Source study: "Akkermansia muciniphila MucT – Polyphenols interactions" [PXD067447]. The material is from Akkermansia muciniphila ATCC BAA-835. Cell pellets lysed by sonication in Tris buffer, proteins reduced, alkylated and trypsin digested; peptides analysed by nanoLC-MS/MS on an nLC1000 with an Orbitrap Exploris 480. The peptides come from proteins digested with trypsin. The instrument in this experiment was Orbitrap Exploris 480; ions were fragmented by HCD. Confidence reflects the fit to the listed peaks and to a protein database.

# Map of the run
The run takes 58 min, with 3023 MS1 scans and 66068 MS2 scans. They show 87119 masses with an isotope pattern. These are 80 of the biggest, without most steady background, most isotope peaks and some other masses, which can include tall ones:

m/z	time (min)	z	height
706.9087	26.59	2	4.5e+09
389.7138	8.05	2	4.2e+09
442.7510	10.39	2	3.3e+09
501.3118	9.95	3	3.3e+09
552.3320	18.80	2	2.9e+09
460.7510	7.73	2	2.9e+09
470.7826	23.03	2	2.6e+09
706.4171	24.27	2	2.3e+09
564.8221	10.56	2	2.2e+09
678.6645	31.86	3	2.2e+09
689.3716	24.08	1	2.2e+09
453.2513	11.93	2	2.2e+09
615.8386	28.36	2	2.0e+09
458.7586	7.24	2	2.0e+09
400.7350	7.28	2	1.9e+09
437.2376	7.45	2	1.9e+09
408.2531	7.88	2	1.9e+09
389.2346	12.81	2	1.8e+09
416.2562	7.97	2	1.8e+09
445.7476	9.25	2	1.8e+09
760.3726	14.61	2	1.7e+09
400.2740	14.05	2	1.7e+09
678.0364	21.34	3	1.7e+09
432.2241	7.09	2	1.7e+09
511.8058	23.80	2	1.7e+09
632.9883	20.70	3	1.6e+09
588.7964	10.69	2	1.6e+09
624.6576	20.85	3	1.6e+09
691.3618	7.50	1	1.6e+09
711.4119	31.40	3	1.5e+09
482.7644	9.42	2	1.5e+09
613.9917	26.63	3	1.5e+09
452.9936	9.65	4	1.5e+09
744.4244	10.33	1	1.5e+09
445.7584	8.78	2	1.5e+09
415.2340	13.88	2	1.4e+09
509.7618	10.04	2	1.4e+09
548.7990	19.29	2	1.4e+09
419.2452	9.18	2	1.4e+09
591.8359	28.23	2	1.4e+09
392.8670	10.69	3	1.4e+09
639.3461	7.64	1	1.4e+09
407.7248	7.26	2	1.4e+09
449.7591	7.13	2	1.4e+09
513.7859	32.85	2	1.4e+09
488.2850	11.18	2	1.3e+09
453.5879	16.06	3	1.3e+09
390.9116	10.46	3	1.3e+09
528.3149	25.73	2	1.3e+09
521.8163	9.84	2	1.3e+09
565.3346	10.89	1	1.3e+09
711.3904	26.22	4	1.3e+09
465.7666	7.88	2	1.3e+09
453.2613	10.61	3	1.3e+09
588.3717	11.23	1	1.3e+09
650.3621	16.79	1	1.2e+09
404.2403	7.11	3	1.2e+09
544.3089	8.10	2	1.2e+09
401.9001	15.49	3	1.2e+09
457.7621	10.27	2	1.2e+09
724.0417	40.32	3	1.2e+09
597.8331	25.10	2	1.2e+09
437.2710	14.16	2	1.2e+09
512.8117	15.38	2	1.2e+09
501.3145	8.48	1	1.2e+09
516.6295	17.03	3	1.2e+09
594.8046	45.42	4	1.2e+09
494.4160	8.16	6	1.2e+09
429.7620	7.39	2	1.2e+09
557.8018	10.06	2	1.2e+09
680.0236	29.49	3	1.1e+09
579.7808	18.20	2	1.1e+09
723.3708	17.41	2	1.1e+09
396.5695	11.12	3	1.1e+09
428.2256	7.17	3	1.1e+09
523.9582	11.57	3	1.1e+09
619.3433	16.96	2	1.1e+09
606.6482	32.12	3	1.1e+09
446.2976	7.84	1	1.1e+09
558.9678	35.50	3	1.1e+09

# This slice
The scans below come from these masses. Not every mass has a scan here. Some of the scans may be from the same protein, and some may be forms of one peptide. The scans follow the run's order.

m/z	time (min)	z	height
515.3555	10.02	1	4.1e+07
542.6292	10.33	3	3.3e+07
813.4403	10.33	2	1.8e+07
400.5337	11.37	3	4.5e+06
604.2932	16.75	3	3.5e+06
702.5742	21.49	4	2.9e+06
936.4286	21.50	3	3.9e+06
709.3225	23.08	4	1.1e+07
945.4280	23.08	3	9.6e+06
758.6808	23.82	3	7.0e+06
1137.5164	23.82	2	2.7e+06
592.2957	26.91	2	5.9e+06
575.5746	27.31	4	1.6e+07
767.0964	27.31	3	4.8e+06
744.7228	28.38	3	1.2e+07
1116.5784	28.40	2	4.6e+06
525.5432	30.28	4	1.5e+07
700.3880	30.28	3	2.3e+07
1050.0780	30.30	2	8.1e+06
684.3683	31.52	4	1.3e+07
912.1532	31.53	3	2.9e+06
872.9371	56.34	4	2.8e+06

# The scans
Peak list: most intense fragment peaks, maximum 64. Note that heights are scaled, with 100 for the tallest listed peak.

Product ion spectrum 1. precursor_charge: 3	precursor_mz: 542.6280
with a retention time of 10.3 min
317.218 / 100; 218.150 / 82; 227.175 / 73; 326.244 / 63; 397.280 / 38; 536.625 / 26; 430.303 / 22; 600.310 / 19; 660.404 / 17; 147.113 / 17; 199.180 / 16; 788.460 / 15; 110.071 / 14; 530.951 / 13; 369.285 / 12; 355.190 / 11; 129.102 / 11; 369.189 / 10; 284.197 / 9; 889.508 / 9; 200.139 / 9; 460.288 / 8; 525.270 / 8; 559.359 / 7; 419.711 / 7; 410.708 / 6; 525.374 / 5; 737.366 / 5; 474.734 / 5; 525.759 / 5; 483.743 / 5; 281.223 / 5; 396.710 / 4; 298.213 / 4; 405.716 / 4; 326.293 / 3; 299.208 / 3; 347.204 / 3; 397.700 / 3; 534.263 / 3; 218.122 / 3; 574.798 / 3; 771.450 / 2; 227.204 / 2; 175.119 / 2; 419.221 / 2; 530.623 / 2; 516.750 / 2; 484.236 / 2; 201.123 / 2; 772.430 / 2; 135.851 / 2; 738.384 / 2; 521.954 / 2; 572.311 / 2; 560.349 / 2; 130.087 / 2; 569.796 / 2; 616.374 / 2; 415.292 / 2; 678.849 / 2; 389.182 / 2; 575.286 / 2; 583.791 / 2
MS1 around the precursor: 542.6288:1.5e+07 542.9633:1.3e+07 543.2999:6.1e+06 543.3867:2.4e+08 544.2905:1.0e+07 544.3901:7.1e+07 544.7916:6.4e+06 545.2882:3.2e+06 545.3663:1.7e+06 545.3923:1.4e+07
Peaks accounted for: {"Imm-H": 110.07, "y1+": 175.12, "internal VLA": 284.20, "y3+": 347.20, "b6++": 369.19, "b7-H2O++": 410.71, "b7++": 419.71, "y4+": 460.29, "b8-H2O++": 474.73, "b8++": 483.74, "b9-NH3++": 525.76, "b9++": 534.26, "p-H2O+++": 536.63, "y5+": 559.36, "a5+": 572.31, "b10-H2O++": 574.80, "b10-NH3++": 575.29, "b10++": 583.79, "b5+": 600.31, "y6+": 660.40, "y12++": 678.85, "b6+": 737.37, "y7+": 788.46, "y8+": 889.51}
Top candidate: RIESNHTQTVLATR, probability 0.99
Source protein: non-specific serine/threonine protein kinase (Amuc_1421, B2UKX1)

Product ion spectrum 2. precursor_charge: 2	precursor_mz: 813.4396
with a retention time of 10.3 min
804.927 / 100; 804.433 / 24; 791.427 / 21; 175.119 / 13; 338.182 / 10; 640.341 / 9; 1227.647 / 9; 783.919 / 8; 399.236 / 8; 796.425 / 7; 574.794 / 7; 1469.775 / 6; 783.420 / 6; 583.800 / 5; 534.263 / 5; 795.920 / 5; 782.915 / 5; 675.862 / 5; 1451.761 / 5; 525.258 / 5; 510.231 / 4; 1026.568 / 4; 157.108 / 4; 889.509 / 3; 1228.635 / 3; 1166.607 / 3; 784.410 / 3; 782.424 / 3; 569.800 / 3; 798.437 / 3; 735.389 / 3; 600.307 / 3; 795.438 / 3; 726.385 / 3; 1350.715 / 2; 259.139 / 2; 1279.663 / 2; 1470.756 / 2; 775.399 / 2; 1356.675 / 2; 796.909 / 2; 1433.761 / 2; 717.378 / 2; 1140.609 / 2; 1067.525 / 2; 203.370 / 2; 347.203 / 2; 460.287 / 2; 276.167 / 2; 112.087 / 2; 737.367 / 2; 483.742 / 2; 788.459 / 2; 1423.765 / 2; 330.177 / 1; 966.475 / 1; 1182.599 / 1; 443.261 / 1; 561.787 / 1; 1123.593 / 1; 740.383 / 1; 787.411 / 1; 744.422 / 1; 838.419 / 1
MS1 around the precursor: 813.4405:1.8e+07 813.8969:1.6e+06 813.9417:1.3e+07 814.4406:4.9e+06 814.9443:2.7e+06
Same neutral mass as scan 1, in a different charge state and at about the same time. Recurring here: that scan's b8++, b9++, b10++, y1+, y3+, y4+, y7+ and y8+.
Peaks accounted for: {"Imm-R-NH3": 112.09, "y1-H2O+": 157.11, "y1+": 175.12, "y2-NH3+": 259.14, "y2+": 276.17, "y3-NH3+": 330.18, "y3+": 347.20, "b3+": 399.24, "y4-NH3+": 443.26, "y4+": 460.29, "b8++": 483.74, "b9-H2O++": 525.26, "b9++": 534.26, "b10-H2O++": 574.79, "b10++": 583.80, "b5+": 600.31, "b11++": 640.34, "b12++": 675.86, "b13-H2O++": 717.38, "b13++": 726.39, "y13++": 735.39, "b6+": 737.37, "y7+": 788.46, "p-H2O++": 804.43, "p-NH3++": 804.93, "b7+": 838.42, "y8+": 889.51, "b8+": 966.48, "y9+": 1026.57, "b9+": 1067.53, "y10-NH3+": 1123.59, "y10+": 1140.61, "b10+": 1166.61, "y11+": 1227.65, "b11+": 1279.66, "b12+": 1350.72, "y12+": 1356.68, "a13+": 1423.77, "b13-H2O+": 1433.76, "b13+": 1451.76, "y13+": 1469.78}
Top candidate: RIESNHTQTVLATR, probability 0.99
Source protein: non-specific serine/threonine protein kinase (Amuc_1421, B2UKX1)

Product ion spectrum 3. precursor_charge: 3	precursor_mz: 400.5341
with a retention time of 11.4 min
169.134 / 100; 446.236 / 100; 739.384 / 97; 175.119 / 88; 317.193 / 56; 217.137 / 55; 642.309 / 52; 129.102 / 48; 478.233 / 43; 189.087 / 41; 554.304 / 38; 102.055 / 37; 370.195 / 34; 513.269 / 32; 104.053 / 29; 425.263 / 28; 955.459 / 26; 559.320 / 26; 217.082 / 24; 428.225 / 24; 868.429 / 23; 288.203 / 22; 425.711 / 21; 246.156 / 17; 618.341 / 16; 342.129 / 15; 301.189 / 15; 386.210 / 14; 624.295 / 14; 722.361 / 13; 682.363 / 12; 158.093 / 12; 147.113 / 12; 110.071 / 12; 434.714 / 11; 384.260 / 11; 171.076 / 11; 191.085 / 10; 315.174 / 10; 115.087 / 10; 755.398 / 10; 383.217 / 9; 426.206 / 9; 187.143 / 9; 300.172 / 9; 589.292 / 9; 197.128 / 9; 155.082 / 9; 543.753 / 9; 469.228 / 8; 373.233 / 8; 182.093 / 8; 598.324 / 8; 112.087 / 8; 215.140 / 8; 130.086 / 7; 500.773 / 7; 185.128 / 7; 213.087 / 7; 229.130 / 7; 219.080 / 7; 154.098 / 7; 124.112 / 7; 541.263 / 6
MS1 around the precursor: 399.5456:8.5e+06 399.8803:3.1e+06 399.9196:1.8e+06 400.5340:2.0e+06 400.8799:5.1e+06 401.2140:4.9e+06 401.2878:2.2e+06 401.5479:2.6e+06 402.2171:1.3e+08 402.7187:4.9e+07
Peaks accounted for: {"Imm-E": 102.06, "Imm-M": 104.05, "Imm-H": 110.07, "Imm-R-NH3": 112.09, "y1-NH3+": 158.09, "y1+": 175.12, "internal SE-CO": 189.09, "internal MS-CO": 191.09, "internal SE": 217.08, "a2+": 217.14, "internal MS": 219.08, "y2+": 288.20, "y6++": 370.20, "y3+": 425.26, "y7-H2O++": 425.71, "y7-NH3++": 426.21, "y7++": 434.71, "y8-H2O++": 469.23, "y8++": 478.23, "y9++": 543.75, "y4+": 554.30, "y5+": 682.36, "y6-NH3+": 722.36, "y6+": 739.38, "y7+": 868.43, "y8+": 955.46}
Top candidate: LMSEGQEHLR, probability 0.50; IMSEGQEHLR, probability 0.50
Mass alone cannot separate the I and L versions.
Source protein: non-specific serine/threonine protein kinase (Amuc_1421, B2UKX1)
Likely interfering peptide: KATPDELEAAR (3+), giving y2+ 246.16, b3+ 301.19, y3+ 317.19, y4+ 446.24, b5+ 513.27, y5+ 559.32, b6+ 642.31, b7+ 755.40

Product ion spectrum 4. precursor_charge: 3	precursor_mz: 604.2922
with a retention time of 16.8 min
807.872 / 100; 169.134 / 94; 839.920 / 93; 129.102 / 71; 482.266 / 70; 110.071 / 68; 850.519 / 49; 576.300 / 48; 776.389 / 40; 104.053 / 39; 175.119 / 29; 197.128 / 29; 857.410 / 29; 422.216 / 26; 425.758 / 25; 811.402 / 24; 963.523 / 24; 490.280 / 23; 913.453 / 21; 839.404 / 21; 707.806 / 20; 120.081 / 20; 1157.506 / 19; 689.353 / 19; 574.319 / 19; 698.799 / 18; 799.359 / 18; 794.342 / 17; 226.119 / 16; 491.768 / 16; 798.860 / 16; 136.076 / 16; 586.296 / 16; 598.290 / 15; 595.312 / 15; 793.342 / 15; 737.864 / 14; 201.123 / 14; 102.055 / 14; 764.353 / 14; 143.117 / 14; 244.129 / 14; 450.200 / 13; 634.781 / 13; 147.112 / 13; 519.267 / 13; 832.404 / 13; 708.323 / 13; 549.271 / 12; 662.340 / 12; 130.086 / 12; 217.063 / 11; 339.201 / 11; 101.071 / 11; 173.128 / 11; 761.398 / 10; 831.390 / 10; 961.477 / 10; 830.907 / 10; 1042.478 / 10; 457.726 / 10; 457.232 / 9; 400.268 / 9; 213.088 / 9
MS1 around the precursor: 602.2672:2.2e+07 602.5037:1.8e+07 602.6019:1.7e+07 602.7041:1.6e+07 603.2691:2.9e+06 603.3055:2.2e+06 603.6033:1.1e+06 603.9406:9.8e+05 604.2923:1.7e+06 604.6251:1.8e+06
Peaks accounted for: {"Imm-Q": 101.07, "Imm-E": 102.06, "Imm-H": 110.07, "a2+": 169.13, "y1+": 175.12, "b2+": 197.13, "y8++": 457.23, "y5+": 574.32, "p-H2O+++": 598.29, "y11-NH3++": 634.78, "y6+": 689.35, "y12-H2O++": 698.80, "y12++": 707.81, "y13++": 764.35, "y7+": 776.39, "y14-H2O++": 798.86, "y14-NH3++": 799.36, "y14++": 807.87, "y15++": 857.41, "y8+": 913.45, "y9+": 1042.48, "y10+": 1157.51}
Top candidate: PVSLEQDEHSDNVSVR, probability 0.99
Source protein: non-specific serine/threonine protein kinase (Amuc_1421, B2UKX1)

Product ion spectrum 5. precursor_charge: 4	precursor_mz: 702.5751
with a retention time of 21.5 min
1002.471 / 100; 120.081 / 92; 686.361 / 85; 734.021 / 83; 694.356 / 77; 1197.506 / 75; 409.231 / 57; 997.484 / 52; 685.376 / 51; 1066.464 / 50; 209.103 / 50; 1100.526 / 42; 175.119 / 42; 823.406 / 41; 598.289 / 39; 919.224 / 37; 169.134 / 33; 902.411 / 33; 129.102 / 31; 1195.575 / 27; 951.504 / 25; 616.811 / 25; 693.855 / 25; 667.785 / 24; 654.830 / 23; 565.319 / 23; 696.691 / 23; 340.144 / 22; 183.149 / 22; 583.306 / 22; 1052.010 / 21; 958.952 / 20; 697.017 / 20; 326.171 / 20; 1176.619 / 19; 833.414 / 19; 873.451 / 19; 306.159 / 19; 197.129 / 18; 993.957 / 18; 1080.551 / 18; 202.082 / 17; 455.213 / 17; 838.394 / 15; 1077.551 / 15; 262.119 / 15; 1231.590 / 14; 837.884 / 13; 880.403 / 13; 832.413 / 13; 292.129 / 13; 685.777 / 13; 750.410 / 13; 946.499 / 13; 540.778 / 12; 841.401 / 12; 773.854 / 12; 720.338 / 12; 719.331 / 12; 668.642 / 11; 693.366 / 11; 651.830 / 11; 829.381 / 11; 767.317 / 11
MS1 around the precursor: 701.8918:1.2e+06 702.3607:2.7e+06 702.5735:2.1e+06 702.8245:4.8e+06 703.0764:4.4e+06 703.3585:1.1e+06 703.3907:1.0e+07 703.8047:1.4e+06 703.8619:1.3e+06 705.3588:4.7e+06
Peaks accounted for: {"Imm-F": 120.08, "y1-H2O+": 129.10, "b3+": 292.13, "y12++": 651.83, "y18+++": 668.64, "y20+++": 734.02, "y7+": 750.41, "y14++": 773.85, "y15-NH3++": 829.38, "y15++": 837.88, "y16++": 902.41, "y9-NH3+": 946.50, "y17++": 958.95, "y18-NH3++": 993.96, "y18++": 1002.47, "y19++": 1052.01, "y20++": 1100.53}
Top candidate: SGFNSDPVSLEQDEHSDNVSVRSSSK, probability 0.90
Source protein: non-specific serine/threonine protein kinase (Amuc_1421, B2UKX1)

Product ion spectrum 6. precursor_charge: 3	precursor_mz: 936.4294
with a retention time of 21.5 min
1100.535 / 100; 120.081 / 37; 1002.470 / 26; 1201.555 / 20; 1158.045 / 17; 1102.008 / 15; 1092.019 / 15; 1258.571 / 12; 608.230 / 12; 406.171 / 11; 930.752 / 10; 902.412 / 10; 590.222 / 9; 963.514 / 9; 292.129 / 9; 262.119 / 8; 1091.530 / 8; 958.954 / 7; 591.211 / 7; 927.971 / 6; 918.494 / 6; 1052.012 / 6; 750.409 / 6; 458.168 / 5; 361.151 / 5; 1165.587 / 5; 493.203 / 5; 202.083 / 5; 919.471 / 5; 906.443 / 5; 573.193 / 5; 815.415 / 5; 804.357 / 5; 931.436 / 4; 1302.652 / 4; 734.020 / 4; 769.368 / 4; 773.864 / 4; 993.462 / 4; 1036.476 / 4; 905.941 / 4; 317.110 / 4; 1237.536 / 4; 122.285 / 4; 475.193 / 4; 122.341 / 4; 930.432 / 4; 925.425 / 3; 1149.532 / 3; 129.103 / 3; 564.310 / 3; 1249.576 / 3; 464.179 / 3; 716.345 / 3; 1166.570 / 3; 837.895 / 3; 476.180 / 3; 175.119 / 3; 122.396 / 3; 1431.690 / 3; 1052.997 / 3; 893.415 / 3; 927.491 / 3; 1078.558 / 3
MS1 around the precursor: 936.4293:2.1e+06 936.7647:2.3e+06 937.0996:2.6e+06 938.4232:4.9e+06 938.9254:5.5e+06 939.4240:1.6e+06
Same neutral mass as scan 5, in a different charge state and at about the same time. Shared peaks include scan 5's y7+, y14++, y15++, y16++, y17++, y18++, y19++ and y20++.
Peaks accounted for: {"Imm-F": 120.08, "y1-H2O+": 129.10, "internal NS": 202.08, "internal FN": 262.12, "b3+": 292.13, "internal NSD": 317.11, "b4+": 406.17, "internal FNSD": 464.18, "b5-H2O+": 475.19, "b5-NH3+": 476.18, "b5+": 493.20, "y5+": 564.31, "b6-H2O+": 590.22, "b6-NH3+": 591.21, "b6+": 608.23, "y13++": 716.35, "y7+": 750.41, "y14++": 773.86, "b8+": 804.36, "y15++": 837.90, "y16-H2O++": 893.42, "y16++": 902.41, "p-H2O+++": 930.43, "p-NH3+++": 930.75, "y17++": 958.95, "y9+": 963.51, "y18-H2O++": 993.46, "y18++": 1002.47, "y19++": 1052.01, "y10+": 1078.56, "y20-H2O++": 1091.53, "y20-NH3++": 1092.02, "y20++": 1100.54, "y21-NH3++": 1149.53, "y21++": 1158.05, "y11+": 1165.59, "y22++": 1201.56, "y23-H2O++": 1249.58, "y23++": 1258.57, "y12+": 1302.65, "y13+": 1431.69}
Top candidate: SGFNSDPVSLEQDEHSDNVSVRSSSK, probability 0.99
Source protein: non-specific serine/threonine protein kinase (Amuc_1421, B2UKX1)

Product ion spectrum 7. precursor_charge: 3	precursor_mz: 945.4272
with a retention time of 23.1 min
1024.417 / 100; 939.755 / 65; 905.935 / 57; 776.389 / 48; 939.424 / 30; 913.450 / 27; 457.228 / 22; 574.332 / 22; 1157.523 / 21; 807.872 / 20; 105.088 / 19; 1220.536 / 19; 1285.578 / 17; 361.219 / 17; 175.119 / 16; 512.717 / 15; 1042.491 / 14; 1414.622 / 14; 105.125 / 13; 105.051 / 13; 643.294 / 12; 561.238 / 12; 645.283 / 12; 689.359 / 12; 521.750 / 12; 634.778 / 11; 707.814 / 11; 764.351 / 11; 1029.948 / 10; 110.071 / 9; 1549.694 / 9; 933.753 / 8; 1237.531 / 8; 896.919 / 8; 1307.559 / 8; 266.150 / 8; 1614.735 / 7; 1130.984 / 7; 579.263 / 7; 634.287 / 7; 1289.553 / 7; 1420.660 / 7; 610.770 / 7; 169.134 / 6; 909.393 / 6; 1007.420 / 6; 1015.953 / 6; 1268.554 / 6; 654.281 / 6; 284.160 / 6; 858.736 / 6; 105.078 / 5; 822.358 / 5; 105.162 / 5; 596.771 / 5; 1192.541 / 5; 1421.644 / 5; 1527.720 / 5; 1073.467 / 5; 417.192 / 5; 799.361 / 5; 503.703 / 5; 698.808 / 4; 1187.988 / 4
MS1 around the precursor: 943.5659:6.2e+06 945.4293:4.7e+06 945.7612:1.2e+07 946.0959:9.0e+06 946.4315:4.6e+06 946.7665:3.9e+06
Relative to scan 4, this peptide measures about 1023.41 Da heavier. The peaks in common include that scan's y7+, y8+, y8++, y9+, y10+, y12++, y13++ and y14++. Moved by the same mass: scan 4's b2+ to 1220.54 (b11+ here).
Peaks accounted for: {"Imm-H": 110.07, "y1+": 175.12, "internal PVS-H2O": 266.15, "internal PVS": 284.16, "y3+": 361.22, "b3+": 417.19, "y8++": 457.23, "b9-H2O++": 503.70, "b9++": 512.72, "y9++": 521.75, "y5+": 574.33, "y10++": 579.26, "b11++": 610.77, "y11-H2O++": 634.29, "y11-NH3++": 634.78, "y11++": 643.29, "b12-H2O++": 645.28, "b12++": 654.28, "y6+": 689.36, "y12-H2O++": 698.81, "y12++": 707.81, "y13++": 764.35, "y7+": 776.39, "y14-NH3++": 799.36, "y14++": 807.87, "b7+": 822.36, "y23+++": 858.74, "y16-H2O++": 896.92, "y16++": 905.94, "b8+": 909.39, "y8+": 913.45, "p-H2O+++": 939.42, "p-NH3+++": 939.76, "b9+": 1024.42, "b18++": 1029.95, "y9+": 1042.49, "b19++": 1073.47, "b20++": 1130.98, "y10+": 1157.52, "b21++": 1187.99, "a11+": 1192.54, "b11+": 1220.54, "b22++": 1237.53, "y11-NH3+": 1268.55, "y11+": 1285.58, "b12-H2O+": 1289.55, "b12+": 1307.56, "y12+": 1414.62, "b13+": 1420.66, "y13+": 1527.72, "b14+": 1549.69, "y14+": 1614.74}
Top candidate: MERSGFNSDPVSLEQDEHSDNVSVR, probability 0.99
Source protein: non-specific serine/threonine protein kinase (Amuc_1421, B2UKX1)

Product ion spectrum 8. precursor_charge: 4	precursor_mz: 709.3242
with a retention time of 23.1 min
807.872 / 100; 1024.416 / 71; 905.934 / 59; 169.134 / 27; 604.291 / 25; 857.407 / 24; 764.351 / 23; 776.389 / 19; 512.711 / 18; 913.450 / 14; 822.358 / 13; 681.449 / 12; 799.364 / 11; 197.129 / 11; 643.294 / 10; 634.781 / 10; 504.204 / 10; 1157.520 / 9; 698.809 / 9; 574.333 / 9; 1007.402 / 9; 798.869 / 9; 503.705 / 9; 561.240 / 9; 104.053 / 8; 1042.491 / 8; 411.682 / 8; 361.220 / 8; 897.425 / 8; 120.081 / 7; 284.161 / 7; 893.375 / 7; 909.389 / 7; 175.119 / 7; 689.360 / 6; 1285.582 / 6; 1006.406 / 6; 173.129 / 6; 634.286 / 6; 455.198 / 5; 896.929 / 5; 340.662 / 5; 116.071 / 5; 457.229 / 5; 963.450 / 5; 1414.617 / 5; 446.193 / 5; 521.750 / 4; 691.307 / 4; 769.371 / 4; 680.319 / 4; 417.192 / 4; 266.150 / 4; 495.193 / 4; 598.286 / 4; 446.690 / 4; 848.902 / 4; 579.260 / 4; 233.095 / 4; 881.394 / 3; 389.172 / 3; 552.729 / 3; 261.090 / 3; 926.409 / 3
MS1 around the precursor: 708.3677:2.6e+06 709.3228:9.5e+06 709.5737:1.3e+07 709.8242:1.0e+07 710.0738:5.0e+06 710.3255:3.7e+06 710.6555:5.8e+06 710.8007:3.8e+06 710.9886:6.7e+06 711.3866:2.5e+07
The same neutral mass as scan 7, in a different charge state and at about the same time. The peaks in common include that scan's y10+, y10++, y11+, y11++, y12+, y13++, y14++ and y16++.
Peaks accounted for: {"Imm-M": 104.05, "Imm-F": 120.08, "internal PV-CO": 169.13, "y1+": 175.12, "internal PV": 197.13, "a2+": 233.10, "b2+": 261.09, "internal PVS-H2O": 266.15, "internal PVS": 284.16, "y3+": 361.22, "b7++": 411.68, "b3+": 417.19, "b8-H2O++": 446.19, "b8-NH3++": 446.69, "b8++": 455.20, "y8++": 457.23, "b9-H2O++": 503.71, "b9-NH3++": 504.20, "b9++": 512.71, "y9++": 521.75, "b10-NH3++": 552.73, "b5+": 561.24, "y5+": 574.33, "y10++": 579.26, "y16+++": 604.29, "y11-H2O++": 634.29, "y11-NH3++": 634.78, "y11++": 643.29, "y6+": 689.36, "y12-H2O++": 698.81, "y13++": 764.35, "y7+": 776.39, "y14-H2O++": 798.87, "y14-NH3++": 799.36, "y14++": 807.87, "b7+": 822.36, "y15-NH3++": 848.90, "y15++": 857.41, "a8+": 881.39, "y16-H2O++": 896.93, "y16-NH3++": 897.43, "y16++": 905.93, "b8+": 909.39, "y8+": 913.45, "y17++": 963.45, "b9-H2O+": 1006.41, "b9+": 1024.42, "y9+": 1042.49, "y10+": 1157.52, "y11+": 1285.58, "y12+": 1414.62}
Top candidate: MERSGFNSDPVSLEQDEHSDNVSVR, probability 0.99
Source protein: non-specific serine/threonine protein kinase (Amuc_1421, B2UKX1)

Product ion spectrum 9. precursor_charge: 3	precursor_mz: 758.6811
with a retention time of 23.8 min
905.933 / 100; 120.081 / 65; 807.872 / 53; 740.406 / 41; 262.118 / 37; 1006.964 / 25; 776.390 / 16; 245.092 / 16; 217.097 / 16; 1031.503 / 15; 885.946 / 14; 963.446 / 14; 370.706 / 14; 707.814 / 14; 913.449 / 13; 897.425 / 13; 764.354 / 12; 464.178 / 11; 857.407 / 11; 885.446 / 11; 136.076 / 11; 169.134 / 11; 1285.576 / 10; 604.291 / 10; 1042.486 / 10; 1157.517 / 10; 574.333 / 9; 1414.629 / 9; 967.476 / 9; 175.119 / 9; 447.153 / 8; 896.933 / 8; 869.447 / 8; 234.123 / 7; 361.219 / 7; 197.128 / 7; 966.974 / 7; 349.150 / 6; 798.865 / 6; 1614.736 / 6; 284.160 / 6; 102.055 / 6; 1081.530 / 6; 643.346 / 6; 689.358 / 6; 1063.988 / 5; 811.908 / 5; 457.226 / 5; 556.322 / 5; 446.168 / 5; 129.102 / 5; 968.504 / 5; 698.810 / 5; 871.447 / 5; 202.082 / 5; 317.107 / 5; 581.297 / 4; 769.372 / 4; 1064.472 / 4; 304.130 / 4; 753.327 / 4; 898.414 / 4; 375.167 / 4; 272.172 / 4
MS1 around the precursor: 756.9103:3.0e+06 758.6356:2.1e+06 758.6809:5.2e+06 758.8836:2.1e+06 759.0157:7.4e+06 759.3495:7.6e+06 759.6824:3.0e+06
Compared with scan 4, the neutral mass is about 463.17 Da heavier. Shared peaks include that scan's y8+, y8++, y9+, y10+, y12++, y13++, y14++ and y15++.
Peaks accounted for: {"Imm-E": 102.06, "Imm-F": 120.08, "internal PV-CO": 169.13, "y1+": 175.12, "internal PV": 197.13, "internal NS": 202.08, "a2+": 234.12, "b2-NH3+": 245.09, "b2+": 262.12, "internal PVS": 284.16, "internal NSD": 317.11, "b3+": 349.15, "y3+": 361.22, "b4-H2O+": 446.17, "b4-NH3+": 447.15, "y8++": 457.23, "b4+": 464.18, "y5-H2O+": 556.32, "y5+": 574.33, "y6+": 689.36, "y12-H2O++": 698.81, "y12++": 707.81, "y13++": 764.35, "y7+": 776.39, "y14-H2O++": 798.87, "y14++": 807.87, "y15++": 857.41, "y16-H2O++": 896.93, "y16-NH3++": 897.43, "y16++": 905.93, "y8+": 913.45, "y17++": 963.45, "y18++": 1006.96, "y9+": 1042.49, "y19++": 1063.99, "y10+": 1157.52, "y11+": 1285.58, "y12+": 1414.63, "y14+": 1614.74}
Top candidate: FNSDPVSLEQDEHSDNVSVR, probability 0.99
Source protein: non-specific serine/threonine protein kinase (Amuc_1421, B2UKX1)

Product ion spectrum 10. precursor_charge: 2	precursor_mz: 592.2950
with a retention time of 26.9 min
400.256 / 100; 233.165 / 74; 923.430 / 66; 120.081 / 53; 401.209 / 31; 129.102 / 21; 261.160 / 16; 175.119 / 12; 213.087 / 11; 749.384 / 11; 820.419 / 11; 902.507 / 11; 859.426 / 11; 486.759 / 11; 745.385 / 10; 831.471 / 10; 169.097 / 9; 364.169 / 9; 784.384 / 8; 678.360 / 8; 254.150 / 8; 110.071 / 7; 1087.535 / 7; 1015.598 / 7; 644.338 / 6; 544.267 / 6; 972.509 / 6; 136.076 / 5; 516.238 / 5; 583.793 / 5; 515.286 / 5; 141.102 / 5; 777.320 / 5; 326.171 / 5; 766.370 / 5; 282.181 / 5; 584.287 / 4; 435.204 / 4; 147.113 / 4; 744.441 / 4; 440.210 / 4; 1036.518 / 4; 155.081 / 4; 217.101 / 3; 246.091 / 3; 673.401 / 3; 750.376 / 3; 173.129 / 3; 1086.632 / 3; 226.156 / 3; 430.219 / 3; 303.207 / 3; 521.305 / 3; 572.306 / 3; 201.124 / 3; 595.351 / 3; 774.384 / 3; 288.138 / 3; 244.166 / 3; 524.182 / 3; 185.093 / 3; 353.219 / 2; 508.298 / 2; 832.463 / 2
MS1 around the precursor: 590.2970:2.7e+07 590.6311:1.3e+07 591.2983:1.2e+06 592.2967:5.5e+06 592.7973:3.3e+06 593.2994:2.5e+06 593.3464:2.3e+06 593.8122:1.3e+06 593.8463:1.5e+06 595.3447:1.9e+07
Peaks accounted for: {"Imm-F": 120.08, "y1-H2O+": 129.10, "Imm-Y": 136.08, "y1+": 147.11, "internal PG": 155.08, "internal DP-CO": 185.09, "internal DP": 213.09, "internal IC": 217.10, "a2+": 233.17, "internal CAA": 246.09, "internal PGV": 254.15, "b2+": 261.16, "internal ICA": 288.14, "y3+": 303.21, "b3+": 364.17, "y4+": 400.26, "b4+": 435.20, "y5+": 515.29, "y7+": 749.38, "y8+": 820.42, "y9+": 923.43, "y10+": 1036.52}
Top candidate: FICAAYDPGVK, probability 0.99
Source protein: non-specific serine/threonine protein kinase (Amuc_1421, B2UKX1)

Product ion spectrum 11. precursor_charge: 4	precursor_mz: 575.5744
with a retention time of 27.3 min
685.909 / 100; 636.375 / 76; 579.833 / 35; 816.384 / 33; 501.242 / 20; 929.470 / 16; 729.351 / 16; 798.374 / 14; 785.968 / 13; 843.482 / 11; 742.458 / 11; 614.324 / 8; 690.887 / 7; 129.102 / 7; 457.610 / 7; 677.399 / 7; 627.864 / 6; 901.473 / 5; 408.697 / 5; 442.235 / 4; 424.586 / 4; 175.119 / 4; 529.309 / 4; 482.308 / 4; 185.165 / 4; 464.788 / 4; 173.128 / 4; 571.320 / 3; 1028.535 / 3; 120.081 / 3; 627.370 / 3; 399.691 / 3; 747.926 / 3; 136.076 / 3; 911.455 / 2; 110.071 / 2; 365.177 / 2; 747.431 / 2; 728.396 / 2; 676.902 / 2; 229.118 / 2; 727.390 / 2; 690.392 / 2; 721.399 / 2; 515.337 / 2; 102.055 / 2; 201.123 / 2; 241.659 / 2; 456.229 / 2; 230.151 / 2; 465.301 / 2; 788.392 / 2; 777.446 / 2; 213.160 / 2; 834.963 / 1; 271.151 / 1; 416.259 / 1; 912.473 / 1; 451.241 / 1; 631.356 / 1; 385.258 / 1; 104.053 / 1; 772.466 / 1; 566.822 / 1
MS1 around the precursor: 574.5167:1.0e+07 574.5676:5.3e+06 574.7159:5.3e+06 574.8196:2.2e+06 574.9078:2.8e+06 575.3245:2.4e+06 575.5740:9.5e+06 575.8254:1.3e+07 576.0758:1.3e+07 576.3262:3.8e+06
Peaks accounted for: {"Imm-E": 102.06, "internal SI-CO": 173.13, "y1+": 175.12, "internal IV-CO": 185.17, "internal SI": 201.12, "internal IV": 213.16, "internal ID": 229.12, "b2+": 271.15, "b6++": 365.18, "b7-H2O++": 399.69, "b7++": 408.70, "y3+": 416.26, "y10+++": 424.59, "b8-H2O++": 456.23, "y11+++": 457.61, "y7++": 464.79, "b4+": 501.24, "y8++": 529.31, "b10++": 571.32, "y9++": 579.83, "b5+": 614.32, "y10-H2O++": 627.37, "y10-NH3++": 627.86, "y10++": 636.38, "y11-H2O++": 676.90, "y11-NH3++": 677.40, "y11++": 685.91, "b6+": 729.35, "y12++": 742.46, "y6+": 772.47, "y13-NH3++": 777.45, "y13++": 785.97, "a7+": 788.39, "b7-H2O+": 798.37, "b7+": 816.38, "y14-NH3++": 834.96, "y14++": 843.48, "a8+": 901.47, "b8-H2O+": 911.46, "b8+": 929.47, "b9+": 1028.54}
Top candidate: NRTEIDSIVLTEREKVQLR, probability 0.99
Source protein: non-specific serine/threonine protein kinase (Amuc_1421, B2UKX1)

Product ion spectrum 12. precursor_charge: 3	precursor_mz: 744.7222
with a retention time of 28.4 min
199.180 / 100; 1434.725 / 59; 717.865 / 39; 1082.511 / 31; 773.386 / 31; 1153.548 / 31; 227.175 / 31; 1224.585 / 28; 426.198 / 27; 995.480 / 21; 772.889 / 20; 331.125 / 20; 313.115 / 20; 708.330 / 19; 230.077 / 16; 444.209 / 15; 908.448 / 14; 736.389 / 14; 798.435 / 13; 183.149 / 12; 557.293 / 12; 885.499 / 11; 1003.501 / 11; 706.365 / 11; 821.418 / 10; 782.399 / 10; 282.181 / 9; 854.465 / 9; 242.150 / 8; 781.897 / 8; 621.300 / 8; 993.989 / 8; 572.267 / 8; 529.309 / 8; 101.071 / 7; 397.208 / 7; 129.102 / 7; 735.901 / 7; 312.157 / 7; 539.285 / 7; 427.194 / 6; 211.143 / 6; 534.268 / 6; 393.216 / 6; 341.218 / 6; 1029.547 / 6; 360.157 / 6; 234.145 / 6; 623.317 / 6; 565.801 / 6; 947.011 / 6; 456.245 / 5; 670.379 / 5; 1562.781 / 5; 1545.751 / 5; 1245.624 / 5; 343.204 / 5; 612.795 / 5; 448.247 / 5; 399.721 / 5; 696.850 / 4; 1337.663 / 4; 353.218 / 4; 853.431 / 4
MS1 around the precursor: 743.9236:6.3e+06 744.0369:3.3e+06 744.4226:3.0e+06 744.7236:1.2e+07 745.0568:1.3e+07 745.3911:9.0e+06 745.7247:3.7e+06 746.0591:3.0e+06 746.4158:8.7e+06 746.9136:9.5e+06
Peaks accounted for: {"Imm-Q": 101.07, "y1-H2O+": 129.10, "internal PL-CO": 183.15, "a2+": 199.18, "internal PL": 211.14, "b2+": 227.18, "internal ND": 230.08, "y2+": 234.15, "internal IQ": 242.15, "internal PLA": 282.18, "internal NDT-H2O": 313.12, "internal NDT": 331.13, "b3+": 341.22, "internal PLAA": 353.22, "y3+": 397.21, "internal INDT": 444.21, "b4+": 456.25, "y4+": 534.27, "b5-H2O+": 539.29, "b5+": 557.29, "y12++": 612.80, "y5+": 621.30, "b6+": 670.38, "y6+": 708.33, "y14++": 717.87, "y15-H2O++": 772.89, "y15-NH3++": 773.39, "y15++": 781.90, "y15++ M+1": 782.40, "b7+": 798.44, "y7+": 821.42, "y8+": 908.45, "y9+": 995.48, "y19++": 1003.50, "y10+": 1082.51, "y11+": 1153.55, "y12+": 1224.59, "y13+": 1337.66, "y14+": 1434.73, "y15-NH3+": 1545.75, "y15+": 1562.78}
Top candidate: LINDTIQPLAASSSLSSHYSK, probability 0.99
Source protein: non-specific serine/threonine protein kinase (Amuc_1421, B2UKX1)

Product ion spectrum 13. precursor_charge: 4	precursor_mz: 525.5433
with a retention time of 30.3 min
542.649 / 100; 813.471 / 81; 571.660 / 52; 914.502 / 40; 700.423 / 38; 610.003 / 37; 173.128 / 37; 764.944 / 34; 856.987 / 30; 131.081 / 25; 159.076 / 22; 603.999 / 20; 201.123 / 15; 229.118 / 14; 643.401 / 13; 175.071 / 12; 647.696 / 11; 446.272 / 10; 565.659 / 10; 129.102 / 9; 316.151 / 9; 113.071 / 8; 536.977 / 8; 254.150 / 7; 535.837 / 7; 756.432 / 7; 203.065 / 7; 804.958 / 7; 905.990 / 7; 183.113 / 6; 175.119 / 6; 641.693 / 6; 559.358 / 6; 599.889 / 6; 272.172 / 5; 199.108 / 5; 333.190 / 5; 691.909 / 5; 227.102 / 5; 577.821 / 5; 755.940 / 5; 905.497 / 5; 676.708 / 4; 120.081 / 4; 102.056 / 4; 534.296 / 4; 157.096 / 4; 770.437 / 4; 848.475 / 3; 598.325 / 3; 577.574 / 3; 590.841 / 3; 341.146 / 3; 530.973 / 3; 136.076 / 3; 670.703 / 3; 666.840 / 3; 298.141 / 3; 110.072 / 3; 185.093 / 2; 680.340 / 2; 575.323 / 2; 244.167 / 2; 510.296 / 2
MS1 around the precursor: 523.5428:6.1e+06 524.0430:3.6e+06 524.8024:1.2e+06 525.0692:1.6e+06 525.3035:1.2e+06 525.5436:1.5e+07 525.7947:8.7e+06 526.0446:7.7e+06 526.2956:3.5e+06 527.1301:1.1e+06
Peaks accounted for: {"Imm-E": 102.06, "a2+": 131.08, "internal SP-CO": 157.10, "b2+": 159.08, "internal SL-CO": 173.13, "internal DS-CO": 175.07, "y1+": 175.12, "internal SL-H2O": 183.11, "internal SP": 185.09, "internal PE-CO": 199.11, "internal SL": 201.12, "internal DS": 203.07, "internal PE": 227.10, "internal LD": 229.12, "a3+": 244.17, "b3-H2O+": 254.15, "internal SLD-H2O": 298.14, "internal SLD": 316.15, "y3+": 333.19, "internal PEN": 341.15, "y4+": 446.27, "y13+++": 510.30, "y9++": 535.84, "y14+++": 542.65, "y5+": 559.36, "y15+++": 571.66, "y10++": 599.89, "y16+++": 610.00, "y11++": 643.40, "y17+++": 647.70, "y18+++": 676.71, "y12-NH3++": 691.91, "y12++": 700.42, "y13-H2O++": 755.94, "y13-NH3++": 756.43, "y13++": 764.94, "y14-NH3++": 804.96, "y14++": 813.47, "y15-NH3++": 848.48, "y15++": 856.99, "y16-H2O++": 905.50, "y16-NH3++": 905.99, "y16++": 914.50}
Top candidate: ASLDSPENSKLRELLIASR, probability 0.99
Source protein: non-specific serine/threonine protein kinase (Amuc_1421, B2UKX1)

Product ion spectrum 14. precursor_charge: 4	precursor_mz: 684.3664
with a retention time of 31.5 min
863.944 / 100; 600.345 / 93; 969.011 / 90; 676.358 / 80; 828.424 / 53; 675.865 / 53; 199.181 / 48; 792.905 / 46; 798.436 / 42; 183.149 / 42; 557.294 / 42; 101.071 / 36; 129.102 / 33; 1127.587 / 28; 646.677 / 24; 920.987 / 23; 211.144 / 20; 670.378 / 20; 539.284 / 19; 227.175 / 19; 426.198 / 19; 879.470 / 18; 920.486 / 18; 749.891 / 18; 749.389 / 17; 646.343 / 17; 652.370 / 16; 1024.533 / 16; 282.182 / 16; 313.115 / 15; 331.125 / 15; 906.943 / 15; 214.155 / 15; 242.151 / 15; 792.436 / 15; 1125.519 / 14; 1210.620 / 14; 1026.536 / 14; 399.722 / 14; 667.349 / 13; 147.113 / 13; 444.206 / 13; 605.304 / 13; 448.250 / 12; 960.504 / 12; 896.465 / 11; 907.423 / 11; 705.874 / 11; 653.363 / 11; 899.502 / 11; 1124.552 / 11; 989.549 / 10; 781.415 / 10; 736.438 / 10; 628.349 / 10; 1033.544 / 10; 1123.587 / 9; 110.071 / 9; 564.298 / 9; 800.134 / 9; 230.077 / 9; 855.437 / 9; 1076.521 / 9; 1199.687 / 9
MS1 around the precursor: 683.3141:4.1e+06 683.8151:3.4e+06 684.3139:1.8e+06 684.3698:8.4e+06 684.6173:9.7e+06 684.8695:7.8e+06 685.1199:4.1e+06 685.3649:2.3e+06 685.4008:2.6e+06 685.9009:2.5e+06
Against scan 12, this peptide measures about 502.29 Da heavier. The peaks in common include scan 12's b2+, b5+, b6+ and b7+. Shifted by that mass, divided by the ion's charge: scan 12's y2+ to 736.44 (y6+ here), y3+ to 899.50 (y7+ here), y5+ to 1123.59 (y9+ here), y6+ to 1210.62 (y10+ here), y12++ to 863.94 (y16++ here).
Peaks accounted for: {"Imm-Q": 101.07, "Imm-H": 110.07, "y1-H2O+": 129.10, "y1+": 147.11, "internal PL-CO": 183.15, "a2+": 199.18, "internal PL": 211.14, "internal IQ-CO": 214.16, "b2+": 227.18, "internal ND": 230.08, "internal IQ": 242.15, "internal PLA": 282.18, "internal NDT-H2O": 313.12, "internal NDT": 331.13, "internal INDT": 444.21, "b5-H2O+": 539.28, "b5+": 557.29, "y18+++": 646.34, "y18+++ M+1": 646.68, "b6-H2O+": 652.37, "b6+": 670.38, "y12++": 705.87, "y6+": 736.44, "y13++": 749.39, "y13++ M+1": 749.89, "b7-NH3+": 781.42, "y14++": 792.91, "b7+": 798.44, "y15++": 828.42, "y16-NH3++": 855.44, "y16++": 863.94, "y7+": 899.50, "y17++": 920.49, "y17++ M+1": 920.99, "y18-NH3++": 960.50, "y18++": 969.01, "y19-NH3++": 1024.53, "y9+": 1123.59, "y10+": 1210.62}
Top candidate: LINDTIQPLAASSSLSSHYSKNFLK, probability 0.99
Source protein: non-specific serine/threonine protein kinase (Amuc_1421, B2UKX1)

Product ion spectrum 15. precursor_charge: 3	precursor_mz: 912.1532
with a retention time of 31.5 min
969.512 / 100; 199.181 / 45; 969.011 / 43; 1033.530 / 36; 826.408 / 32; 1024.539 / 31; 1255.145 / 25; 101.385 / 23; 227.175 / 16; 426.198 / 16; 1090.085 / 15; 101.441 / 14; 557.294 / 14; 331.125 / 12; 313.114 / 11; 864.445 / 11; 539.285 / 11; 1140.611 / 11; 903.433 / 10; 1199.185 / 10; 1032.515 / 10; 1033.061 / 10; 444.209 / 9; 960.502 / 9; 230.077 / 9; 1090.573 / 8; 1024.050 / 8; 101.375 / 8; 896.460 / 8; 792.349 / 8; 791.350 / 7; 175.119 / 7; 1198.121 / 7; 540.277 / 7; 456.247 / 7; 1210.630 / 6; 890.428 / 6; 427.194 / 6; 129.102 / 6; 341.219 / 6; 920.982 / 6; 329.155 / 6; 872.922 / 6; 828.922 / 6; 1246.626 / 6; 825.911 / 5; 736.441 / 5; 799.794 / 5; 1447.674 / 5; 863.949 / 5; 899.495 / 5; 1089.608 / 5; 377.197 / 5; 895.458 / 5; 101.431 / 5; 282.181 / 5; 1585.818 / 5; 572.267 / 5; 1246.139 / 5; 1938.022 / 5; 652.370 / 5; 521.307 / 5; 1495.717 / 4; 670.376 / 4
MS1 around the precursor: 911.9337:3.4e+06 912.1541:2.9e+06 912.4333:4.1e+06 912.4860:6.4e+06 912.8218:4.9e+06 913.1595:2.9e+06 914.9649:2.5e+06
Same neutral mass as scan 14, in a different charge state and at about the same time. Shared peaks include scan 14's b2+, b5+, b6+, y6+, y7+, y10+, y16++ and y18++.
Peaks accounted for: {"y1-H2O+": 129.10, "a2+": 199.18, "b2+": 227.18, "internal PLA": 282.18, "internal NDT-H2O": 313.11, "internal NDT": 331.13, "b3+": 341.22, "internal INDT": 444.21, "b4+": 456.25, "y4+": 521.31, "b5-H2O+": 539.29, "b5-NH3+": 540.28, "b5+": 557.29, "b6-H2O+": 652.37, "b6+": 670.38, "y6+": 736.44, "y16++": 863.95, "y7+": 899.50, "y18-NH3++": 960.50, "y18++": 969.01, "y18++ M+1": 969.51, "y19-H2O++": 1024.05, "y19-NH3++": 1024.54, "y10+": 1210.63, "y23-NH3++": 1246.14}
Top candidate: LINDTIQPLAASSSLSSHYSKNFLK, probability 0.90
Source protein: non-specific serine/threonine protein kinase (Amuc_1421, B2UKX1)
Likely interfering peptide: GDRWFEPTAGSLEAMR (2+), giving y1+ 175.12, b3+ 329.16, y3+ 377.20, b6+ 791.35, y10+ 1032.52

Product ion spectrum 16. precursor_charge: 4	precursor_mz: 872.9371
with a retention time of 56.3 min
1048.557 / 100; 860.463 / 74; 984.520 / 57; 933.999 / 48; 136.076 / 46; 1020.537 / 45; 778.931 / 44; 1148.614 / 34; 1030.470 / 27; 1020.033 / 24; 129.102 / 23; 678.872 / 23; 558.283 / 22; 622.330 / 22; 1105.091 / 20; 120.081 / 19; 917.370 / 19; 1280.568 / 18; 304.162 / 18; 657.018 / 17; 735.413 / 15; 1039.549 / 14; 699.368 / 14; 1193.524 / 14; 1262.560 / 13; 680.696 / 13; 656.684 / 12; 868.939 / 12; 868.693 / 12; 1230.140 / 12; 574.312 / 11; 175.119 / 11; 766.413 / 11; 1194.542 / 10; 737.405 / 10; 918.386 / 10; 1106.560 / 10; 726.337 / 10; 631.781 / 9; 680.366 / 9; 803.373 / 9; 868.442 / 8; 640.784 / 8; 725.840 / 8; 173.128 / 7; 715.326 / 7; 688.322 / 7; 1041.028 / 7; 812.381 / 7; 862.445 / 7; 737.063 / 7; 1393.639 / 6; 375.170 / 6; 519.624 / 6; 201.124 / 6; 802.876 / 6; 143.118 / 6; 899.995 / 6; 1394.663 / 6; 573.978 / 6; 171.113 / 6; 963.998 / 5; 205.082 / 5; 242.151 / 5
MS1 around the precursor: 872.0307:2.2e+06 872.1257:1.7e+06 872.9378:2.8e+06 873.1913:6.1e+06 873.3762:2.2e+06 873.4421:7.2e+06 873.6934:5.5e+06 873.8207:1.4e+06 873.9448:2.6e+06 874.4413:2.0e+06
Peaks accounted for: {"Imm-F": 120.08, "Imm-Y": 136.08, "internal LG-CO": 143.12, "internal LG": 171.11, "internal SL-CO": 173.13, "y1+": 175.12, "internal SL": 201.12, "internal LGA": 242.15, "y2+": 304.16, "b3+": 375.17, "y14+++": 519.62, "y10++": 558.28, "y15+++": 573.98, "y15+++ M+1": 574.31, "y11++": 622.33, "b11-H2O++": 631.78, "b11++": 640.78, "y17+++": 656.68, "y17+++ M+1": 657.02, "y12++": 678.87, "y18+++": 680.37, "y18+++ M+1": 680.70, "b12-H2O++": 688.32, "y19+++": 699.37, "b6+": 715.33, "b13++": 725.84, "b13++ M+1": 726.34, "y13++": 735.41, "y20+++": 737.06, "y14++": 778.93, "b15-H2O++": 802.88, "b15-NH3++": 803.37, "y15++": 860.46, "p-H2O++++": 868.44, "p-H2O++++ M+1": 868.69, "p-H2O++++ M+2": 868.94, "y16++": 934.00, "y17++": 984.52, "y18++": 1020.03, "y18++ M+1": 1020.54, "b9+": 1030.47, "y19-H2O++": 1039.55, "y19++": 1048.56, "y20++": 1105.09, "y21++": 1148.61, "b10+": 1193.52, "y22++": 1230.14, "b11-H2O+": 1262.56, "b11+": 1280.57, "b12+": 1393.64}
Top candidate: KDMGPWSDLYSLGATFYSLLKGFAPPRGEER, probability 0.99
Source protein: non-specific serine/threonine protein kinase (Amuc_1421, B2UKX1)

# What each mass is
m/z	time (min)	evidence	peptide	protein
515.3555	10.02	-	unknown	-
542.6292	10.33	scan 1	RIESNHTQTVLATR	non-specific serine/threonine protein kinase (B2UKX1)
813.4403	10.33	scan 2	RIESNHTQTVLATR	non-specific serine/threonine protein kinase (B2UKX1)
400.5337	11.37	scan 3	LMSEGQEHLR (I or L uncertain)	non-specific serine/threonine protein kinase (B2UKX1)
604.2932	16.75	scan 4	PVSLEQDEHSDNVSVR	non-specific serine/threonine protein kinase (B2UKX1)
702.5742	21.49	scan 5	SGFNSDPVSLEQDEHSDNVSVRSSSK	non-specific serine/threonine protein kinase (B2UKX1)
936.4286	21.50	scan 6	SGFNSDPVSLEQDEHSDNVSVRSSSK	non-specific serine/threonine protein kinase (B2UKX1)
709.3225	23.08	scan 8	MERSGFNSDPVSLEQDEHSDNVSVR	non-specific serine/threonine protein kinase (B2UKX1)
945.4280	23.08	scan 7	MERSGFNSDPVSLEQDEHSDNVSVR	non-specific serine/threonine protein kinase (B2UKX1)
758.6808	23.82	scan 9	FNSDPVSLEQDEHSDNVSVR	non-specific serine/threonine protein kinase (B2UKX1)
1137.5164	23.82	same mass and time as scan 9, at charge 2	FNSDPVSLEQDEHSDNVSVR	non-specific serine/threonine protein kinase (B2UKX1)
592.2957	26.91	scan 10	FICAAYDPGVK	non-specific serine/threonine protein kinase (B2UKX1)
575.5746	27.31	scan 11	NRTEIDSIVLTEREKVQLR	non-specific serine/threonine protein kinase (B2UKX1)
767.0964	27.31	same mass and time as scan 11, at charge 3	NRTEIDSIVLTEREKVQLR	non-specific serine/threonine protein kinase (B2UKX1)
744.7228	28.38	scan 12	LINDTIQPLAASSSLSSHYSK	non-specific serine/threonine protein kinase (B2UKX1)
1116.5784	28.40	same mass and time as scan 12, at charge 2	LINDTIQPLAASSSLSSHYSK	non-specific serine/threonine protein kinase (B2UKX1)
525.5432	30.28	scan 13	ASLDSPENSKLRELLIASR	non-specific serine/threonine protein kinase (B2UKX1)
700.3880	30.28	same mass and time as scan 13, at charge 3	ASLDSPENSKLRELLIASR	non-specific serine/threonine protein kinase (B2UKX1)
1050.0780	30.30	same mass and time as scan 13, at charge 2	ASLDSPENSKLRELLIASR	non-specific serine/threonine protein kinase (B2UKX1)
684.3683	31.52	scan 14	LINDTIQPLAASSSLSSHYSKNFLK	non-specific serine/threonine protein kinase (B2UKX1)
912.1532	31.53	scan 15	LINDTIQPLAASSSLSSHYSKNFLK	non-specific serine/threonine protein kinase (B2UKX1)
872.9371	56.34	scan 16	KDMGPWSDLYSLGATFYSLLKGFAPPRGEER	non-specific serine/threonine protein kinase (B2UKX1)

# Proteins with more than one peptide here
- Scans 1, 2, 3, 4, 5, 6, 7, 8, 9, 10, 11, 12, 13, 14, 15 and 16: 12 peptides of non-specific serine/threonine protein kinase (Amuc_1421, B2UKX1). These scans cover residues 1-29, 225-238, 250-305, 364-373, 563-592 and 595-613 of its 871 residues.